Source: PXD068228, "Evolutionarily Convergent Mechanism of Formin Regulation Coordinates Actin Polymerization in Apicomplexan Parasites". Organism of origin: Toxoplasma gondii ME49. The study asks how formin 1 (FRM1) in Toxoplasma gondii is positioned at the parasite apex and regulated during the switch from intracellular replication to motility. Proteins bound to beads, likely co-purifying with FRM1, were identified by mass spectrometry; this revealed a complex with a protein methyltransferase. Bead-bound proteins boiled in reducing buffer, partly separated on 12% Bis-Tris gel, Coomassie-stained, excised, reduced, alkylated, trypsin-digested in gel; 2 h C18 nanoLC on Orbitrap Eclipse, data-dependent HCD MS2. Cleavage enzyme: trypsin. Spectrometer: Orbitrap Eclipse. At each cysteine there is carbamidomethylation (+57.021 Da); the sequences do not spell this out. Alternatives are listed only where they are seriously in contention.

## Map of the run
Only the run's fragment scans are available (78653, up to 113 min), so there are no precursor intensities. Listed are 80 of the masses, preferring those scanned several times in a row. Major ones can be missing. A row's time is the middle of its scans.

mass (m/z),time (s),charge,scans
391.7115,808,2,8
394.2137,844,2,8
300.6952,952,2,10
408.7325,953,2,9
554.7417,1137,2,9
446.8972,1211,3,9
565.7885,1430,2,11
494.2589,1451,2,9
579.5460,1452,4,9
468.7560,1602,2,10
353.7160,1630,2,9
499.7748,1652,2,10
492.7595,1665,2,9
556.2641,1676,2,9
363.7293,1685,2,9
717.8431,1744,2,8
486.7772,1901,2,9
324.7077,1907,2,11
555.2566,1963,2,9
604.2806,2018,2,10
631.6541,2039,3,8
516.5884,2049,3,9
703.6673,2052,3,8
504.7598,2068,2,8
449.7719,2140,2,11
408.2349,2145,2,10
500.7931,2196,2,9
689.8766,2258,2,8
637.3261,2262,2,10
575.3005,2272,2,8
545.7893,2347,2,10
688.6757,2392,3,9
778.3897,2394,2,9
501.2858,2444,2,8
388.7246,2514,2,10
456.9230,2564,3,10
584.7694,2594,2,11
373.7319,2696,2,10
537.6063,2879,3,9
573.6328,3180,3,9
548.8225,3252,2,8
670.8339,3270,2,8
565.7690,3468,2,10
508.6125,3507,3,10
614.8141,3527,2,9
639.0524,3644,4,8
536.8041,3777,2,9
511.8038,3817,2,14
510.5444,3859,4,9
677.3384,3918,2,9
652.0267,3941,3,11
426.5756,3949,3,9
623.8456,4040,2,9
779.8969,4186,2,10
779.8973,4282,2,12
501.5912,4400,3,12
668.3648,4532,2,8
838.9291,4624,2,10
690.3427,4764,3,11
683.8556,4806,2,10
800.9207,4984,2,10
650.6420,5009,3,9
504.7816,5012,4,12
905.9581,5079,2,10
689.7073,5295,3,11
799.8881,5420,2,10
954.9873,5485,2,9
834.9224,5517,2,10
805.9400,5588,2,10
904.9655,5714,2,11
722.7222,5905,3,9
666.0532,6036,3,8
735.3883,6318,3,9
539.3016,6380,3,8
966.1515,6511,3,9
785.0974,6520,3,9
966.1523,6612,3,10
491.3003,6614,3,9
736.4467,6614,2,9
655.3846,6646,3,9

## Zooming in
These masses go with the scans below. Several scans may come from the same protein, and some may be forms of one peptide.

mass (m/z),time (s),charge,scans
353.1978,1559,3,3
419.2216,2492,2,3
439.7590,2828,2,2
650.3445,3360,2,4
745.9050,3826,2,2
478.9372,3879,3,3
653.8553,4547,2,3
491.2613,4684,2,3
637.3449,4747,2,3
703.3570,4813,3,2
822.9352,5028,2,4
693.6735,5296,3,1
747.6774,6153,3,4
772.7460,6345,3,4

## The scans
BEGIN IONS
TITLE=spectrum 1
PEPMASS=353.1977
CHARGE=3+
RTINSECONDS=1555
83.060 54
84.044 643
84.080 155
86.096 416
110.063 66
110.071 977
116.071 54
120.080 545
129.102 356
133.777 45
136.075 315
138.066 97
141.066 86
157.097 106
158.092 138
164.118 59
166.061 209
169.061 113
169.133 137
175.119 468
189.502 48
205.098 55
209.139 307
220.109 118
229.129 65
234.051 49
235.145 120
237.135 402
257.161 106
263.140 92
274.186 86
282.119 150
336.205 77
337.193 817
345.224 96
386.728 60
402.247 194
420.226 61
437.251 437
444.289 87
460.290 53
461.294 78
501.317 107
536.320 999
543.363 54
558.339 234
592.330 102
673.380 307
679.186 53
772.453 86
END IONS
Potential peptides:
#1 EGVVHVYVR 99%
Protein: Glycylpeptide N-tetradecanoyltransferase (TGME49_209160, A0A125YVL2)
Marked peaks: 536.32 is y4+, 110.07 is imm. H, 337.19 is y5++, 84.04 is imm. E-H2O, 175.12 is y1+, 437.25 is y3+, 237.14 is int. VH, 129.10 is int. GV-CO, 136.08 is imm. Y, 673.38 is y5+, 209.14 is int. VH-CO, 158.09 is y1-NH3+, 235.15 is int. VY-CO, 169.06 is b2-H2O+, 257.16 is y2-NH3+, 157.10 is int. GV, 263.14 is int. VY, 274.19 is y2+, 772.45 is y6+, 336.21 is int. VVH, 420.23 is y3-NH3+, 386.73 is y6++

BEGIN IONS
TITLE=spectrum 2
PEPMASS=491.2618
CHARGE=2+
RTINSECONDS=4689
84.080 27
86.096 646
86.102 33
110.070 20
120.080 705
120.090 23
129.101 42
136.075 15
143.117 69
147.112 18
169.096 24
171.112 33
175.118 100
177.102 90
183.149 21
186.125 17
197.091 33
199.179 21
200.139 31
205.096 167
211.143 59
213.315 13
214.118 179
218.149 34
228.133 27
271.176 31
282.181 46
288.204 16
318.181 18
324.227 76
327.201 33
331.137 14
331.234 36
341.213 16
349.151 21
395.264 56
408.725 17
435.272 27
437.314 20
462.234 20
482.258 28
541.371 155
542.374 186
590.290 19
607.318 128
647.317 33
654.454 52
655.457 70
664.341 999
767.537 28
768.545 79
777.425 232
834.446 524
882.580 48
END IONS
Potential peptides:
#1 FGIGDGFLR 99%
Protein: Glycylpeptide N-tetradecanoyltransferase (TGME49_209160, A0A125YVL2)
Marked peaks: 664.34 is y6+, 120.08 is imm. F, 86.10 is imm. L/I, 834.45 is y8+, 777.43 is y7+, 205.10 is b2+, 607.32 is y5+, 175.12 is y1+, 177.10 is a2+, 143.12 is int. GI-CO, 171.11 is int. GI, 647.32 is y6-NH3+, 271.18 is y2-NH3+, 482.26 is p-H2O++, 435.27 is y3+, 228.13 is int. GIG, 590.29 is y5-NH3+, 318.18 is b3+, 408.73 is y8-H2O++, 288.20 is y2+

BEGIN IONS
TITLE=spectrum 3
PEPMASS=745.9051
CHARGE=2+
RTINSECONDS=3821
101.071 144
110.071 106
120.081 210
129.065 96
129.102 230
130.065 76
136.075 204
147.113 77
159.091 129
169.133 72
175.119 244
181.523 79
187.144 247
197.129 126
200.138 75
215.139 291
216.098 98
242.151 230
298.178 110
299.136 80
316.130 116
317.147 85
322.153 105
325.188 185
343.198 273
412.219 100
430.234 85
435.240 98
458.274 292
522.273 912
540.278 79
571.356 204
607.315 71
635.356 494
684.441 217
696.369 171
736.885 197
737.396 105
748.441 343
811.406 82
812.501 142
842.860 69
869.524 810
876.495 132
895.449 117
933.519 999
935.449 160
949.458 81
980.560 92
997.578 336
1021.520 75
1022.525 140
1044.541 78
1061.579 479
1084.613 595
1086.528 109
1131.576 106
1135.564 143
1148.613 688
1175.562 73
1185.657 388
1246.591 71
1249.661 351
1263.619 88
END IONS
Potential peptides:
#1 GALTSQGQLISLM(ox)R 99%
Protein: Glycylpeptide N-tetradecanoyltransferase (TGME49_209160, A0A125YVL2)
Marked peaks: 933.52 is y8+, 522.27 is y4+, 869.52 is y8-CH4SO+, 1148.61 is y10+, 1084.61 is y10-CH4SO+, 635.36 is y5+, 1061.58 is y9+, 1185.66 is y11-CH4SO+, 1249.66 is y11+, 748.44 is y6+, 997.58 is y9-CH4SO+, 458.27 is y4-CH4SO+, 215.14 is int. LT, 343.20 is b4+, 187.14 is int. LT-CO, 175.12 is y1+, 242.15 is b3+, 684.44 is y6-CH4SO+, 571.36 is y5-CH4SO+, 325.19 is b4-H2O+, 101.07 is a2+, 812.50 is y7-CH4SO+, 876.50 is y7+, 197.13 is int. LT-H2O, 1131.58 is y10-NH3+, 322.15 is y2+, 737.40 is p-NH3++, 412.22 is b5-H2O+, 435.24 is y3+, 216.10 is int. SQ, 129.07 is b2+, 317.15 is int. TSQ, 430.23 is b5+, 299.14 is int. TSQ-H2O, 540.28 is b6-H2O+

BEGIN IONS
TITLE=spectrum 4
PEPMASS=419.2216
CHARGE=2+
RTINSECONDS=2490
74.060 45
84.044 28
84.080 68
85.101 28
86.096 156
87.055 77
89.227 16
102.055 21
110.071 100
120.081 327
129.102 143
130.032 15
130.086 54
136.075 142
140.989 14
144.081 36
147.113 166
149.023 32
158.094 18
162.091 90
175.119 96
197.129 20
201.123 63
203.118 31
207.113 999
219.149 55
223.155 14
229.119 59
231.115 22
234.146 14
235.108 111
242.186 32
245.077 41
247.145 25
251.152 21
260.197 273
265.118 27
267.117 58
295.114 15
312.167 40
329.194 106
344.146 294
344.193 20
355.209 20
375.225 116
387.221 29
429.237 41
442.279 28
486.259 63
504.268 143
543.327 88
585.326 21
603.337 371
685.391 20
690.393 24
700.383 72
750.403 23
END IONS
Potential peptides:
#1 SFVEDLK 99%
Protein: Glycylpeptide N-tetradecanoyltransferase (TGME49_209160, A0A125YVL2)
Marked peaks: 207.11 is a2+, 603.34 is y5+, 120.08 is imm. F, 344.15 is int. VED, 260.20 is y2+, 147.11 is y1+, 86.10 is imm. L/I, 129.10 is y1-H2O+, 504.27 is y4+, 375.23 is y3+, 235.11 is b2+, 84.08 is imm. K-NH3, 201.12 is int. VE-CO, 486.26 is y4-H2O+, 229.12 is int. VE, 219.15 is int. FV-CO, 130.09 is y1-NH3+, 245.08 is int. ED, 242.19 is y2-H2O+, 84.04 is imm. E-H2O, 247.15 is int. FV, 750.40 is y6+, 102.06 is imm. E, 585.33 is y5-H2O+
Looks chimeric with: M(ox)FTIPGR, charge 2, m/z 419.22; its peaks: 175.12 is y1+, 295.11 is b2+, 329.19 is y3+, 442.28 is y4+, 543.33 is y5+, 690.39 is y6+

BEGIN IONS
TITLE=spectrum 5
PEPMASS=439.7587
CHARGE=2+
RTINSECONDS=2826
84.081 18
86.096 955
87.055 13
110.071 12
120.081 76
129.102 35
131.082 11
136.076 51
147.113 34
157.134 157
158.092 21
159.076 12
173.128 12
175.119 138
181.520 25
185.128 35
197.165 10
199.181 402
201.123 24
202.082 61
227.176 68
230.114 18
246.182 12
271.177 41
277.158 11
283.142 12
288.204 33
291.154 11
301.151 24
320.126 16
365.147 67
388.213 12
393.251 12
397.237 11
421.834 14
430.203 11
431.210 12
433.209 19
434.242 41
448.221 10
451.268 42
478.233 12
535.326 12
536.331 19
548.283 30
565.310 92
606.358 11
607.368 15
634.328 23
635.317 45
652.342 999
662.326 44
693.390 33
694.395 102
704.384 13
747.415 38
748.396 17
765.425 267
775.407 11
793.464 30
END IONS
Potential peptides:
#1 LLSNYLR 99%
Protein: Glycylpeptide N-tetradecanoyltransferase (TGME49_209160, A0A125YVL2)
Marked peaks: 652.34 is y5+, 86.10 is imm. L/I, 199.18 is a2+, 765.43 is y6+, 175.12 is y1+, 565.31 is y4+, 227.18 is b2+, 365.15 is int. SNY, 202.08 is int. SN, 136.08 is imm. Y, 635.32 is y5-NH3+, 451.27 is y3+, 271.18 is y2-NH3+, 434.24 is y3-NH3+, 747.42 is y6-H2O+, 288.20 is y2+, 548.28 is y4-NH3+, 201.12 is int. LS, 634.33 is y5-H2O+, 158.09 is y1-NH3+, 748.40 is y6-NH3+, 87.06 is imm. N, 173.13 is int. LS-CO, 478.23 is int. LSNY

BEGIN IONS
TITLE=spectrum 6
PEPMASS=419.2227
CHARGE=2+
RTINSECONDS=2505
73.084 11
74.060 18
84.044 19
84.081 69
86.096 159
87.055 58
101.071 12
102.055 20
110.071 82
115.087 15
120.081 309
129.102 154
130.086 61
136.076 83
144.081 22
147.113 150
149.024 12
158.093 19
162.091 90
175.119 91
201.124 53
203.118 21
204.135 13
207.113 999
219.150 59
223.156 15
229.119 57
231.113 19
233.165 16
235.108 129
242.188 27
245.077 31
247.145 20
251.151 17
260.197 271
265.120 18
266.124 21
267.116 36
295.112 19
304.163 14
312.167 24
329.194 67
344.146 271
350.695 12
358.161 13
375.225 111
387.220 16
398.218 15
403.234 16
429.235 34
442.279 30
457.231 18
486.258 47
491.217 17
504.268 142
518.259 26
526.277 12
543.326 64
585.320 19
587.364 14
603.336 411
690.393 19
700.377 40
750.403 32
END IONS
The same precursor as scan 4 and at about the same time. Recurring here: scan 4's b2+, y1+, y2+, y3+, y4+, y5+ and y6+.
Potential peptides:
#1 SFVEDLK 99%
Protein: Glycylpeptide N-tetradecanoyltransferase (TGME49_209160, A0A125YVL2)
Marked peaks: 207.11 is a2+, 603.34 is y5+, 120.08 is imm. F, 260.20 is y2+, 344.15 is int. VED, 86.10 is imm. L/I, 129.10 is y1-H2O+, 147.11 is y1+, 504.27 is y4+, 235.11 is b2+, 375.23 is y3+, 84.08 is imm. K-NH3, 130.09 is y1-NH3+, 219.15 is int. FV-CO, 229.12 is int. VE, 201.12 is int. VE-CO, 486.26 is y4-H2O+, 750.40 is y6+, 245.08 is int. ED, 242.19 is y2-H2O+, 247.15 is int. FV, 102.06 is imm. E, 585.32 is y5-H2O+, 84.04 is imm. E-H2O, 457.23 is int. VEDL, 491.22 is int. FVED, 358.16 is int. EDL
Looks chimeric with: FLHQPLDVER, charge 3, m/z 418.56; its peaks: 175.12 is y1+, 304.16 is y2+, 398.22 is b3+, 403.23 is y3+, 518.26 is y4+, 526.28 is b4+

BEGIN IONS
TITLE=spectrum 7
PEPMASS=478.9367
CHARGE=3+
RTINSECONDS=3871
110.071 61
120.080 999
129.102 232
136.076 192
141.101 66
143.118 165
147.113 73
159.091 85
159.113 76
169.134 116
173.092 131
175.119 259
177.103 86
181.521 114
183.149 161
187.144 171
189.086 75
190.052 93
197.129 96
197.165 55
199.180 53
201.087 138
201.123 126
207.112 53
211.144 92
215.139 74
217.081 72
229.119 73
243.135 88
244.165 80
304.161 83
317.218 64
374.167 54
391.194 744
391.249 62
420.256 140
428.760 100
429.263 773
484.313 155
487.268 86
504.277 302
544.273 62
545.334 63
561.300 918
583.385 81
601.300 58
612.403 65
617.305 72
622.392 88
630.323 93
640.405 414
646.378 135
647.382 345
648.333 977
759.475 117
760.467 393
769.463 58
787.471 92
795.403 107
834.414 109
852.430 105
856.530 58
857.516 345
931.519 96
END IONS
Potential peptides:
#1 KLIEVGFSGLSER 99%
Protein: Glycylpeptide N-tetradecanoyltransferase (TGME49_209160, A0A125YVL2)
Marked peaks: 120.08 is imm. F, 648.33 is y6+, 561.30 is y5+, 391.19 is y3+, 640.41 is b6+, 504.28 is y4+, 175.12 is y1+, 484.31 is b4+, 201.12 is int. LS, 759.48 is a7+, 169.13 is b3-H2O++, 834.41 is y8-H2O+, 795.40 is y7+, 852.43 is y8+, 931.52 is b9+, 630.32 is y6-H2O+, 787.47 is b7+, 243.14 is int. IE, 622.39 is b6-H2O+, 304.16 is y2+, 583.39 is b5+, 189.09 is int. SE-CO, 215.14 is int. IE-CO, 229.12 is int. EV, 217.08 is int. SE, 544.27 is y5-NH3+, 769.46 is b7-H2O+, 374.17 is y3-NH3+

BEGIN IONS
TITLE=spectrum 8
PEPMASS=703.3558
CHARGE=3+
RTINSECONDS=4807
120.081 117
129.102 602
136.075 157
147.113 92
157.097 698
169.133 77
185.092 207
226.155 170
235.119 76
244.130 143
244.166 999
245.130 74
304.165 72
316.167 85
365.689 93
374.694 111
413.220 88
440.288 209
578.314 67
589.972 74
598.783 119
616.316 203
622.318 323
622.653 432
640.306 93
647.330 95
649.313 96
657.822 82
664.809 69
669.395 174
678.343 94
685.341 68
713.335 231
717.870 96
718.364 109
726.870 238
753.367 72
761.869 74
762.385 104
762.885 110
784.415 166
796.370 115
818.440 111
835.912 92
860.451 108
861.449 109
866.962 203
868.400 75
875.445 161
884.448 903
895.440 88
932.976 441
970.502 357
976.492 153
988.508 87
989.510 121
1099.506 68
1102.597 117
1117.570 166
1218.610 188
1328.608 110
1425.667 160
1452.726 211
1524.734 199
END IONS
Potential peptides:
#1 GVSPPFAPHTFWDTQPVPK 99%
Protein: Glycylpeptide N-tetradecanoyltransferase (TGME49_209160, A0A125YVL2)
Marked peaks: 244.17 is y2+, 884.45 is y15++, 157.10 is b2+, 129.10 is a2+, 932.98 is y16++, 622.65 is y16+++ 13C, 970.50 is y8+, 622.32 is y16+++, 726.87 is y12++, 1452.73 is y12+, 440.29 is y4+, 185.09 is int. SP, 1218.61 is y10+, 669.40 is y6+, 226.16 is y2-H2O+, 784.42 is y7+, 1117.57 is y9+, 875.45 is y15-H2O++, 976.49 is y17++, 244.13 is b3+, 120.08 is imm. F, 762.89 is y13++ 13C, 718.36 is y12-NH3++, 762.39 is y13++, 717.87 is y12-H2O++, 647.33 is int. PPFAPH, 678.34 is y11++, 147.11 is y1+, 835.91 is y14++, 413.22 is int. PPFA, 316.17 is int. PFA, 235.12 is int. PH, 245.13 is int. PF, 761.87 is b14-H2O++

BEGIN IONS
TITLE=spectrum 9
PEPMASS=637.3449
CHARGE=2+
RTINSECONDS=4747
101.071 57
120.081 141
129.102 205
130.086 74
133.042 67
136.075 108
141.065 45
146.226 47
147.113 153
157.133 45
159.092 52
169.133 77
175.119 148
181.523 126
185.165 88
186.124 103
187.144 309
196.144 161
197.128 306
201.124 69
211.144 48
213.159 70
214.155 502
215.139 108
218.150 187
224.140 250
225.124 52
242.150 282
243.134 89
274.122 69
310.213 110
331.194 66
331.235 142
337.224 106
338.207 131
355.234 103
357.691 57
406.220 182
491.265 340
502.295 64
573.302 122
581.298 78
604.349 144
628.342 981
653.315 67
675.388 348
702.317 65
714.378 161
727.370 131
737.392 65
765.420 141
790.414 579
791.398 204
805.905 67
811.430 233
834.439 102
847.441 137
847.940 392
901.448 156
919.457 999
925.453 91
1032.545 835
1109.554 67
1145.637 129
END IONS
Potential peptides:
#1 QLIEDALCLAK 99%
Protein: Glycylpeptide N-tetradecanoyltransferase (TGME49_209160, A0A125YVL2)
Marked peaks: 919.46 is y8+, 628.34 is p-H2O++, 1032.55 is y9+, 790.41 is y7+, 214.16 is a2+, 675.39 is y6+, 491.27 is y4+, 242.15 is b2+, 224.14 is b2-H2O+, 129.10 is y1-H2O+, 218.15 is y2+, 901.45 is y8-H2O+, 147.11 is y1+, 604.35 is y5+, 331.24 is y3+, 765.42 is b7-H2O+, 338.21 is b3-NH3+, 215.14 is int. IE-CO, 337.22 is b3-H2O+, 355.23 is b3+, 925.45 is b8-H2O+, 243.13 is int. IE, 581.30 is b5-H2O+, 130.09 is y1-NH3+, 274.12 is int. LC, 201.12 is y2-NH3+, 133.04 is imm. C(cam), 653.32 is b6-NH3+, 101.07 is a1+, 225.12 is b2-NH3+

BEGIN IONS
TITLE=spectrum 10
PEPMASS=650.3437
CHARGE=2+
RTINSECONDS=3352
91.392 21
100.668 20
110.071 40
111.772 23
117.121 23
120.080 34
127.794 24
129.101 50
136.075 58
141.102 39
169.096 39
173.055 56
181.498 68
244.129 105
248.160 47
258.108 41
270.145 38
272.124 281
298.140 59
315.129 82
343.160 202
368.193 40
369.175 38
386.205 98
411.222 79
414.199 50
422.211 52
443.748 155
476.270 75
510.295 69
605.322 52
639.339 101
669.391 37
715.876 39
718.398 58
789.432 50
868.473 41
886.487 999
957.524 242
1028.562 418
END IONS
Potential peptides:
#1 DGVAAPALEVETK 99%
Protein: Glycylpeptide N-tetradecanoyltransferase (TGME49_209160, A0A125YVL2)
Marked peaks: 886.49 is y8+, 1028.56 is y10+, 272.12 is b3+, 957.52 is y9+, 343.16 is b4+, 443.75 is y8++, 244.13 is a3+, 386.21 is a5+, 411.22 is int. PALE, 476.27 is y4+, 510.30 is int. PALEV, 718.40 is y6+, 173.06 is b2+, 789.43 is y7+, 414.20 is b5+, 129.10 is y1-H2O+, 248.16 is y2+, 868.47 is y8-H2O+, 141.10 is int. AP-CO, 169.10 is int. AP

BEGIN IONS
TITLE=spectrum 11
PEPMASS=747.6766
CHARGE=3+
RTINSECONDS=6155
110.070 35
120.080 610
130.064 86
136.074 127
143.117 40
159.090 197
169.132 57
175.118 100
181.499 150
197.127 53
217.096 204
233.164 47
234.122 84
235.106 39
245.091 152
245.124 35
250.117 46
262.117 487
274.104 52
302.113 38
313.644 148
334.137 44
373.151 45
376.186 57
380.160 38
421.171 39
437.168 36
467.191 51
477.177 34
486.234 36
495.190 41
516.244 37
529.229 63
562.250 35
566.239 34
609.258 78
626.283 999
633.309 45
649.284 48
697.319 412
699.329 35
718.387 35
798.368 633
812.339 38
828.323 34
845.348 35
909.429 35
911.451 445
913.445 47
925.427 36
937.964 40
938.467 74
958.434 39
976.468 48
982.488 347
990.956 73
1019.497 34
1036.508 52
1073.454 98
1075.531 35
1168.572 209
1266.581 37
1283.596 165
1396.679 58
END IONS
Potential peptides:
#1 FNYSADFLDWALTAPGCHR 99%
Protein: Glycylpeptide N-tetradecanoyltransferase (TGME49_209160, A0A125YVL2)
Marked peaks: 626.28 is y5+, 798.37 is y7+, 120.08 is imm. F, 262.12 is b2+, 911.45 is y8+, 697.32 is y6+, 982.49 is y9+, 1168.57 is y10+, 159.09 is imm. W, 1283.60 is y11+, 245.09 is b2-NH3+, 313.64 is y5++, 136.07 is imm. Y, 175.12 is y1+, 1073.45 is b9+, 234.12 is a2+, 609.26 is y5-NH3+, 529.23 is y4+, 1396.68 is y12+, 376.19 is int. DFL, 274.10 is int. SAD, 373.15 is int. DWA, 334.14 is int. ADF, 495.19 is b4-NH3+, 958.43 is b8+, 421.17 is int. SADF, 302.11 is int. DW, 1266.58 is y11-NH3+, 486.23 is int. LDWA, 437.17 is int. YSAD, 110.07 is imm. H, 845.35 is b7+, 828.32 is b7-NH3+

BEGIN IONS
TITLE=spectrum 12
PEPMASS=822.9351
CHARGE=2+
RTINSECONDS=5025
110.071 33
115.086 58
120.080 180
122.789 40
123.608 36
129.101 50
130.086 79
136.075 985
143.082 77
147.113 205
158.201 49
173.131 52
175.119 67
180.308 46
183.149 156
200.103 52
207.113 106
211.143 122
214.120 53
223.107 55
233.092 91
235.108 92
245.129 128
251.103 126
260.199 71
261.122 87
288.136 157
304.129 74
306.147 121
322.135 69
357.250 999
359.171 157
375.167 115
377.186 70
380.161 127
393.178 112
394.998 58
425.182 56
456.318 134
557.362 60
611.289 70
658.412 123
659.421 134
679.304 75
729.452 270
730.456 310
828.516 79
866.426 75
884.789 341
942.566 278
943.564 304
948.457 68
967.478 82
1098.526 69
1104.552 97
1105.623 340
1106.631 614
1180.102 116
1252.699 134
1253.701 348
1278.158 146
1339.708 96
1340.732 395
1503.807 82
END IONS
Potential peptides:
#1 AAYSFYNVATTVPLK 99%
Protein: Glycylpeptide N-tetradecanoyltransferase (TGME49_209160, A0A125YVL2)
Marked peaks: 357.25 is y3+, 136.08 is imm. Y, 1105.62 is y10+, 943.56 is y9+ 13C, 942.57 is y9+, 729.45 is y7+, 147.11 is y1+, 120.08 is imm. F, 288.14 is b3-H2O+, 183.15 is int. PL-CO, 1252.70 is y11+, 456.32 is y4+, 251.10 is int. YS, 658.41 is y6+, 211.14 is int. PL, 306.15 is b3+, 375.17 is b4-H2O+, 393.18 is b4+, 207.11 is int. AY-CO, 1339.71 is y12+, 235.11 is int. AY, 233.09 is int. YS-H2O, 828.52 is y8+, 130.09 is y1-NH3+, 143.08 is b2+, 260.20 is y2+, 557.36 is y5+, 115.09 is a2+, 425.18 is int. FYN, 223.11 is int. YS-CO, 214.12 is int. NV, 129.10 is y1-H2O+

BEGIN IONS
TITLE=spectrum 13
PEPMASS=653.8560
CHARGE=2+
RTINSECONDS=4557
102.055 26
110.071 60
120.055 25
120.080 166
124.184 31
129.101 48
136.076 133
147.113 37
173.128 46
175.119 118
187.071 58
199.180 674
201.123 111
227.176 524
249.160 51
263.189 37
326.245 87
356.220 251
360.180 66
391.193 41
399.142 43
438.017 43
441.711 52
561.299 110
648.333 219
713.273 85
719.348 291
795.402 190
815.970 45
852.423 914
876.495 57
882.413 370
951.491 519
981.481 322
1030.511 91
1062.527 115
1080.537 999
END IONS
Relative to scan 7, the neutral mass is about 128.09 Da lighter. Recurring here: scan 7's y1+, y3+, y5+, y6+, y7+ and y8+. Shifted by that mass: that scan's b4+ to 356.22 (b3+ here).
Potential peptides:
#1 LIEVGFSGLSER 99%
Protein: Glycylpeptide N-tetradecanoyltransferase (TGME49_209160, A0A125YVL2)
Marked peaks: 1080.54 is y10+, 852.42 is y8+, 199.18 is a2+, 227.18 is b2+, 951.49 is y9+, 356.22 is b3+, 648.33 is y6+, 795.40 is y7+, 120.08 is imm. F, 175.12 is y1+, 1062.53 is y10-H2O+, 201.12 is int. LS, 561.30 is y5+, 173.13 is int. LS-CO, 391.19 is y3+, 102.06 is imm. E

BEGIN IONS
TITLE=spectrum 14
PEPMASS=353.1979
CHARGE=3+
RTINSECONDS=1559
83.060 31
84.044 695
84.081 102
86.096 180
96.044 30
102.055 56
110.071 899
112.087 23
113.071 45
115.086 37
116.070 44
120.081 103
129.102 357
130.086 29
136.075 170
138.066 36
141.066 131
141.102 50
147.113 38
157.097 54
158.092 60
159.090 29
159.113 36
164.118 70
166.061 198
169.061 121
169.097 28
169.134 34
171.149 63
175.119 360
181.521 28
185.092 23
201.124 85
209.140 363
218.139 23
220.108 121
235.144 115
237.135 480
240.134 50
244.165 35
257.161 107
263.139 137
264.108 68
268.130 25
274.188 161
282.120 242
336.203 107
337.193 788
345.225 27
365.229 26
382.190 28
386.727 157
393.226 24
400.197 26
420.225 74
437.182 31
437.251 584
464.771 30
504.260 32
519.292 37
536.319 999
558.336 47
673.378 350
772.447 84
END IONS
The same precursor as scan 1 and at about the same time. The peaks in common include scan 1's y1+, y2+, y3+, y4+, y5+, y5++, y6+ and y6++.
Potential peptides:
#1 EGVVHVYVR 99%
Protein: Glycylpeptide N-tetradecanoyltransferase (TGME49_209160, A0A125YVL2)
Marked peaks: 536.32 is y4+, 110.07 is imm. H, 337.19 is y5++, 84.04 is imm. E-H2O, 437.25 is y3+, 237.14 is int. VH, 209.14 is int. VH-CO, 175.12 is y1+, 129.10 is int. GV-CO, 673.38 is y5+, 136.08 is imm. Y, 274.19 is y2+, 386.73 is y6++, 263.14 is int. VY, 169.06 is b2-H2O+, 235.14 is int. VY-CO, 257.16 is y2-NH3+, 336.20 is int. VVH, 772.45 is y6+, 420.23 is y3-NH3+, 158.09 is y1-NH3+, 102.06 is a1+, 157.10 is int. GV, 519.29 is y4-NH3+, 504.26 is b5-H2O+, 464.77 is y8++, 400.20 is int. HVY, 268.13 is b3-H2O+, 393.23 is int. GVVH, 112.09 is imm. R-NH3

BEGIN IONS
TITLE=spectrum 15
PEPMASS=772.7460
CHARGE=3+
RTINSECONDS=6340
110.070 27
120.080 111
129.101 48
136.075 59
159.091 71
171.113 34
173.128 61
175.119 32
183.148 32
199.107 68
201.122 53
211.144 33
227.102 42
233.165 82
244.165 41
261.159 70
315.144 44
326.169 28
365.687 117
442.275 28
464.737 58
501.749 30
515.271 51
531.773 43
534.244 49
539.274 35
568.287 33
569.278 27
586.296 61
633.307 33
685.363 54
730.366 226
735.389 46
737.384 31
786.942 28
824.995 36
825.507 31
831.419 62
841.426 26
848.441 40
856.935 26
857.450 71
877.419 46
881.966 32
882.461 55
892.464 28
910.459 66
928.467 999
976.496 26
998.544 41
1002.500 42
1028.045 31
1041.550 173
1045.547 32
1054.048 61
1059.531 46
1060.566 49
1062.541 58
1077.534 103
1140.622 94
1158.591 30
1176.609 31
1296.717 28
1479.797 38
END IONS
Potential peptides:
#1 SIWQAVYTAGVVLPTPVAQCR 99%
Protein: Glycylpeptide N-tetradecanoyltransferase (TGME49_209160, A0A125YVL2)
Marked peaks: 928.47 is y8+, 730.37 is y6+, 1041.55 is y9+, 365.69 is y6++, 1077.53 is b10+, 1140.62 is y10+, 857.45 is y16-NH3++, 159.09 is imm. W, 199.11 is int. PT, 910.46 is y8-H2O+, 831.42 is y7+, 173.13 is a2+, 586.30 is b5+, 136.08 is imm. Y, 464.74 is y8++, 685.36 is b6+, 201.12 is b2+, 515.27 is b4+, 534.24 is y4+, 1059.53 is b10-H2O+, 315.14 is int. WQ, 1002.50 is b9-H2O+, 848.44 is b7+, 171.11 is int. AV, 211.14 is int. LP, 568.29 is b5-H2O+, 633.31 is y5+, 183.15 is int. LP-CO, 175.12 is y1+, 1176.61 is b11+, 1158.59 is b11-H2O+, 892.46 is y17-H2O++, 1296.72 is y12+, 569.28 is b5-NH3+

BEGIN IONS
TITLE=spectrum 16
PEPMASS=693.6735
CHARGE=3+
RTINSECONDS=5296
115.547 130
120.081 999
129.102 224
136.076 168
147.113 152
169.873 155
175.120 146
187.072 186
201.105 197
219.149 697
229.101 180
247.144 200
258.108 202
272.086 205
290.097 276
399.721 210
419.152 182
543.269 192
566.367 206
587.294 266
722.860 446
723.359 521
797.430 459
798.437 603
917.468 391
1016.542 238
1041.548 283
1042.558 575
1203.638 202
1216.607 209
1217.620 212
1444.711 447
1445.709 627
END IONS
Potential peptides:
#1 VFSDSVPMAEVNFLCVHK 90%
Protein: Glycylpeptide N-tetradecanoyltransferase (TGME49_209160, A0A125YVL2)
Marked peaks: 120.08 is imm. F, 219.15 is a2+, 1445.71 is y12+ 13C, 723.36 is y12++ 13C, 1444.71 is y12+, 722.86 is y12++, 917.47 is y7+, 290.10 is int. SDS, 1016.54 is y8+, 129.10 is y1-H2O+, 1217.62 is y10+ 13C, 1216.61 is y10+, 272.09 is int. SDS-H2O, 247.14 is b2+, 543.27 is y4+, 147.11 is y1+
Looks chimeric with: GEASPFPLPWER, charge 2, m/z 693.35; its peaks: 175.12 is y1+, 187.07 is b2+, 258.11 is b3+, 587.29 is y4+, 797.43 is y6+, 1041.55 is y8+

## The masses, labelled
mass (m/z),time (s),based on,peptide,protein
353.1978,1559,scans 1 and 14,EGVVHVYVR,Glycylpeptide N-tetradecanoyltransferase (A0A125YVL2)
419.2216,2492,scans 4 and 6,SFVEDLK,Glycylpeptide N-tetradecanoyltransferase (A0A125YVL2)
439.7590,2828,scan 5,LLSNYLR,Glycylpeptide N-tetradecanoyltransferase (A0A125YVL2)
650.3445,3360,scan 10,DGVAAPALEVETK,Glycylpeptide N-tetradecanoyltransferase (A0A125YVL2)
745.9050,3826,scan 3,GALTSQGQLISLM(ox)R,Glycylpeptide N-tetradecanoyltransferase (A0A125YVL2)
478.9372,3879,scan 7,KLIEVGFSGLSER,Glycylpeptide N-tetradecanoyltransferase (A0A125YVL2)
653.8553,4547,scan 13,LIEVGFSGLSER,Glycylpeptide N-tetradecanoyltransferase (A0A125YVL2)
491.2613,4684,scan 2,FGIGDGFLR,Glycylpeptide N-tetradecanoyltransferase (A0A125YVL2)
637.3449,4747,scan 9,QLIEDALCLAK,Glycylpeptide N-tetradecanoyltransferase (A0A125YVL2)
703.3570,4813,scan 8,GVSPPFAPHTFWDTQPVPK,Glycylpeptide N-tetradecanoyltransferase (A0A125YVL2)
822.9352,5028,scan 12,AAYSFYNVATTVPLK,Glycylpeptide N-tetradecanoyltransferase (A0A125YVL2)
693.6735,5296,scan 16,VFSDSVPMAEVNFLCVHK,Glycylpeptide N-tetradecanoyltransferase (A0A125YVL2)
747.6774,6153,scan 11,FNYSADFLDWALTAPGCHR,Glycylpeptide N-tetradecanoyltransferase (A0A125YVL2)
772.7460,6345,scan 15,SIWQAVYTAGVVLPTPVAQCR,Glycylpeptide N-tetradecanoyltransferase (A0A125YVL2)

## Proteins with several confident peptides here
- Scans 1, 2, 3, 4, 5, 6, 7, 8, 9, 10, 11, 12, 13, 14, 15 and 16: 14 peptides of Glycylpeptide N-tetradecanoyltransferase (TGME49_209160, A0A125YVL2). These scans cover residues 14-26, 53-66, 74-92, 157-175, 202-219, 242-262, 272-284, 319-325, 346-354, 385-410 and 427-442 of its 463 residues.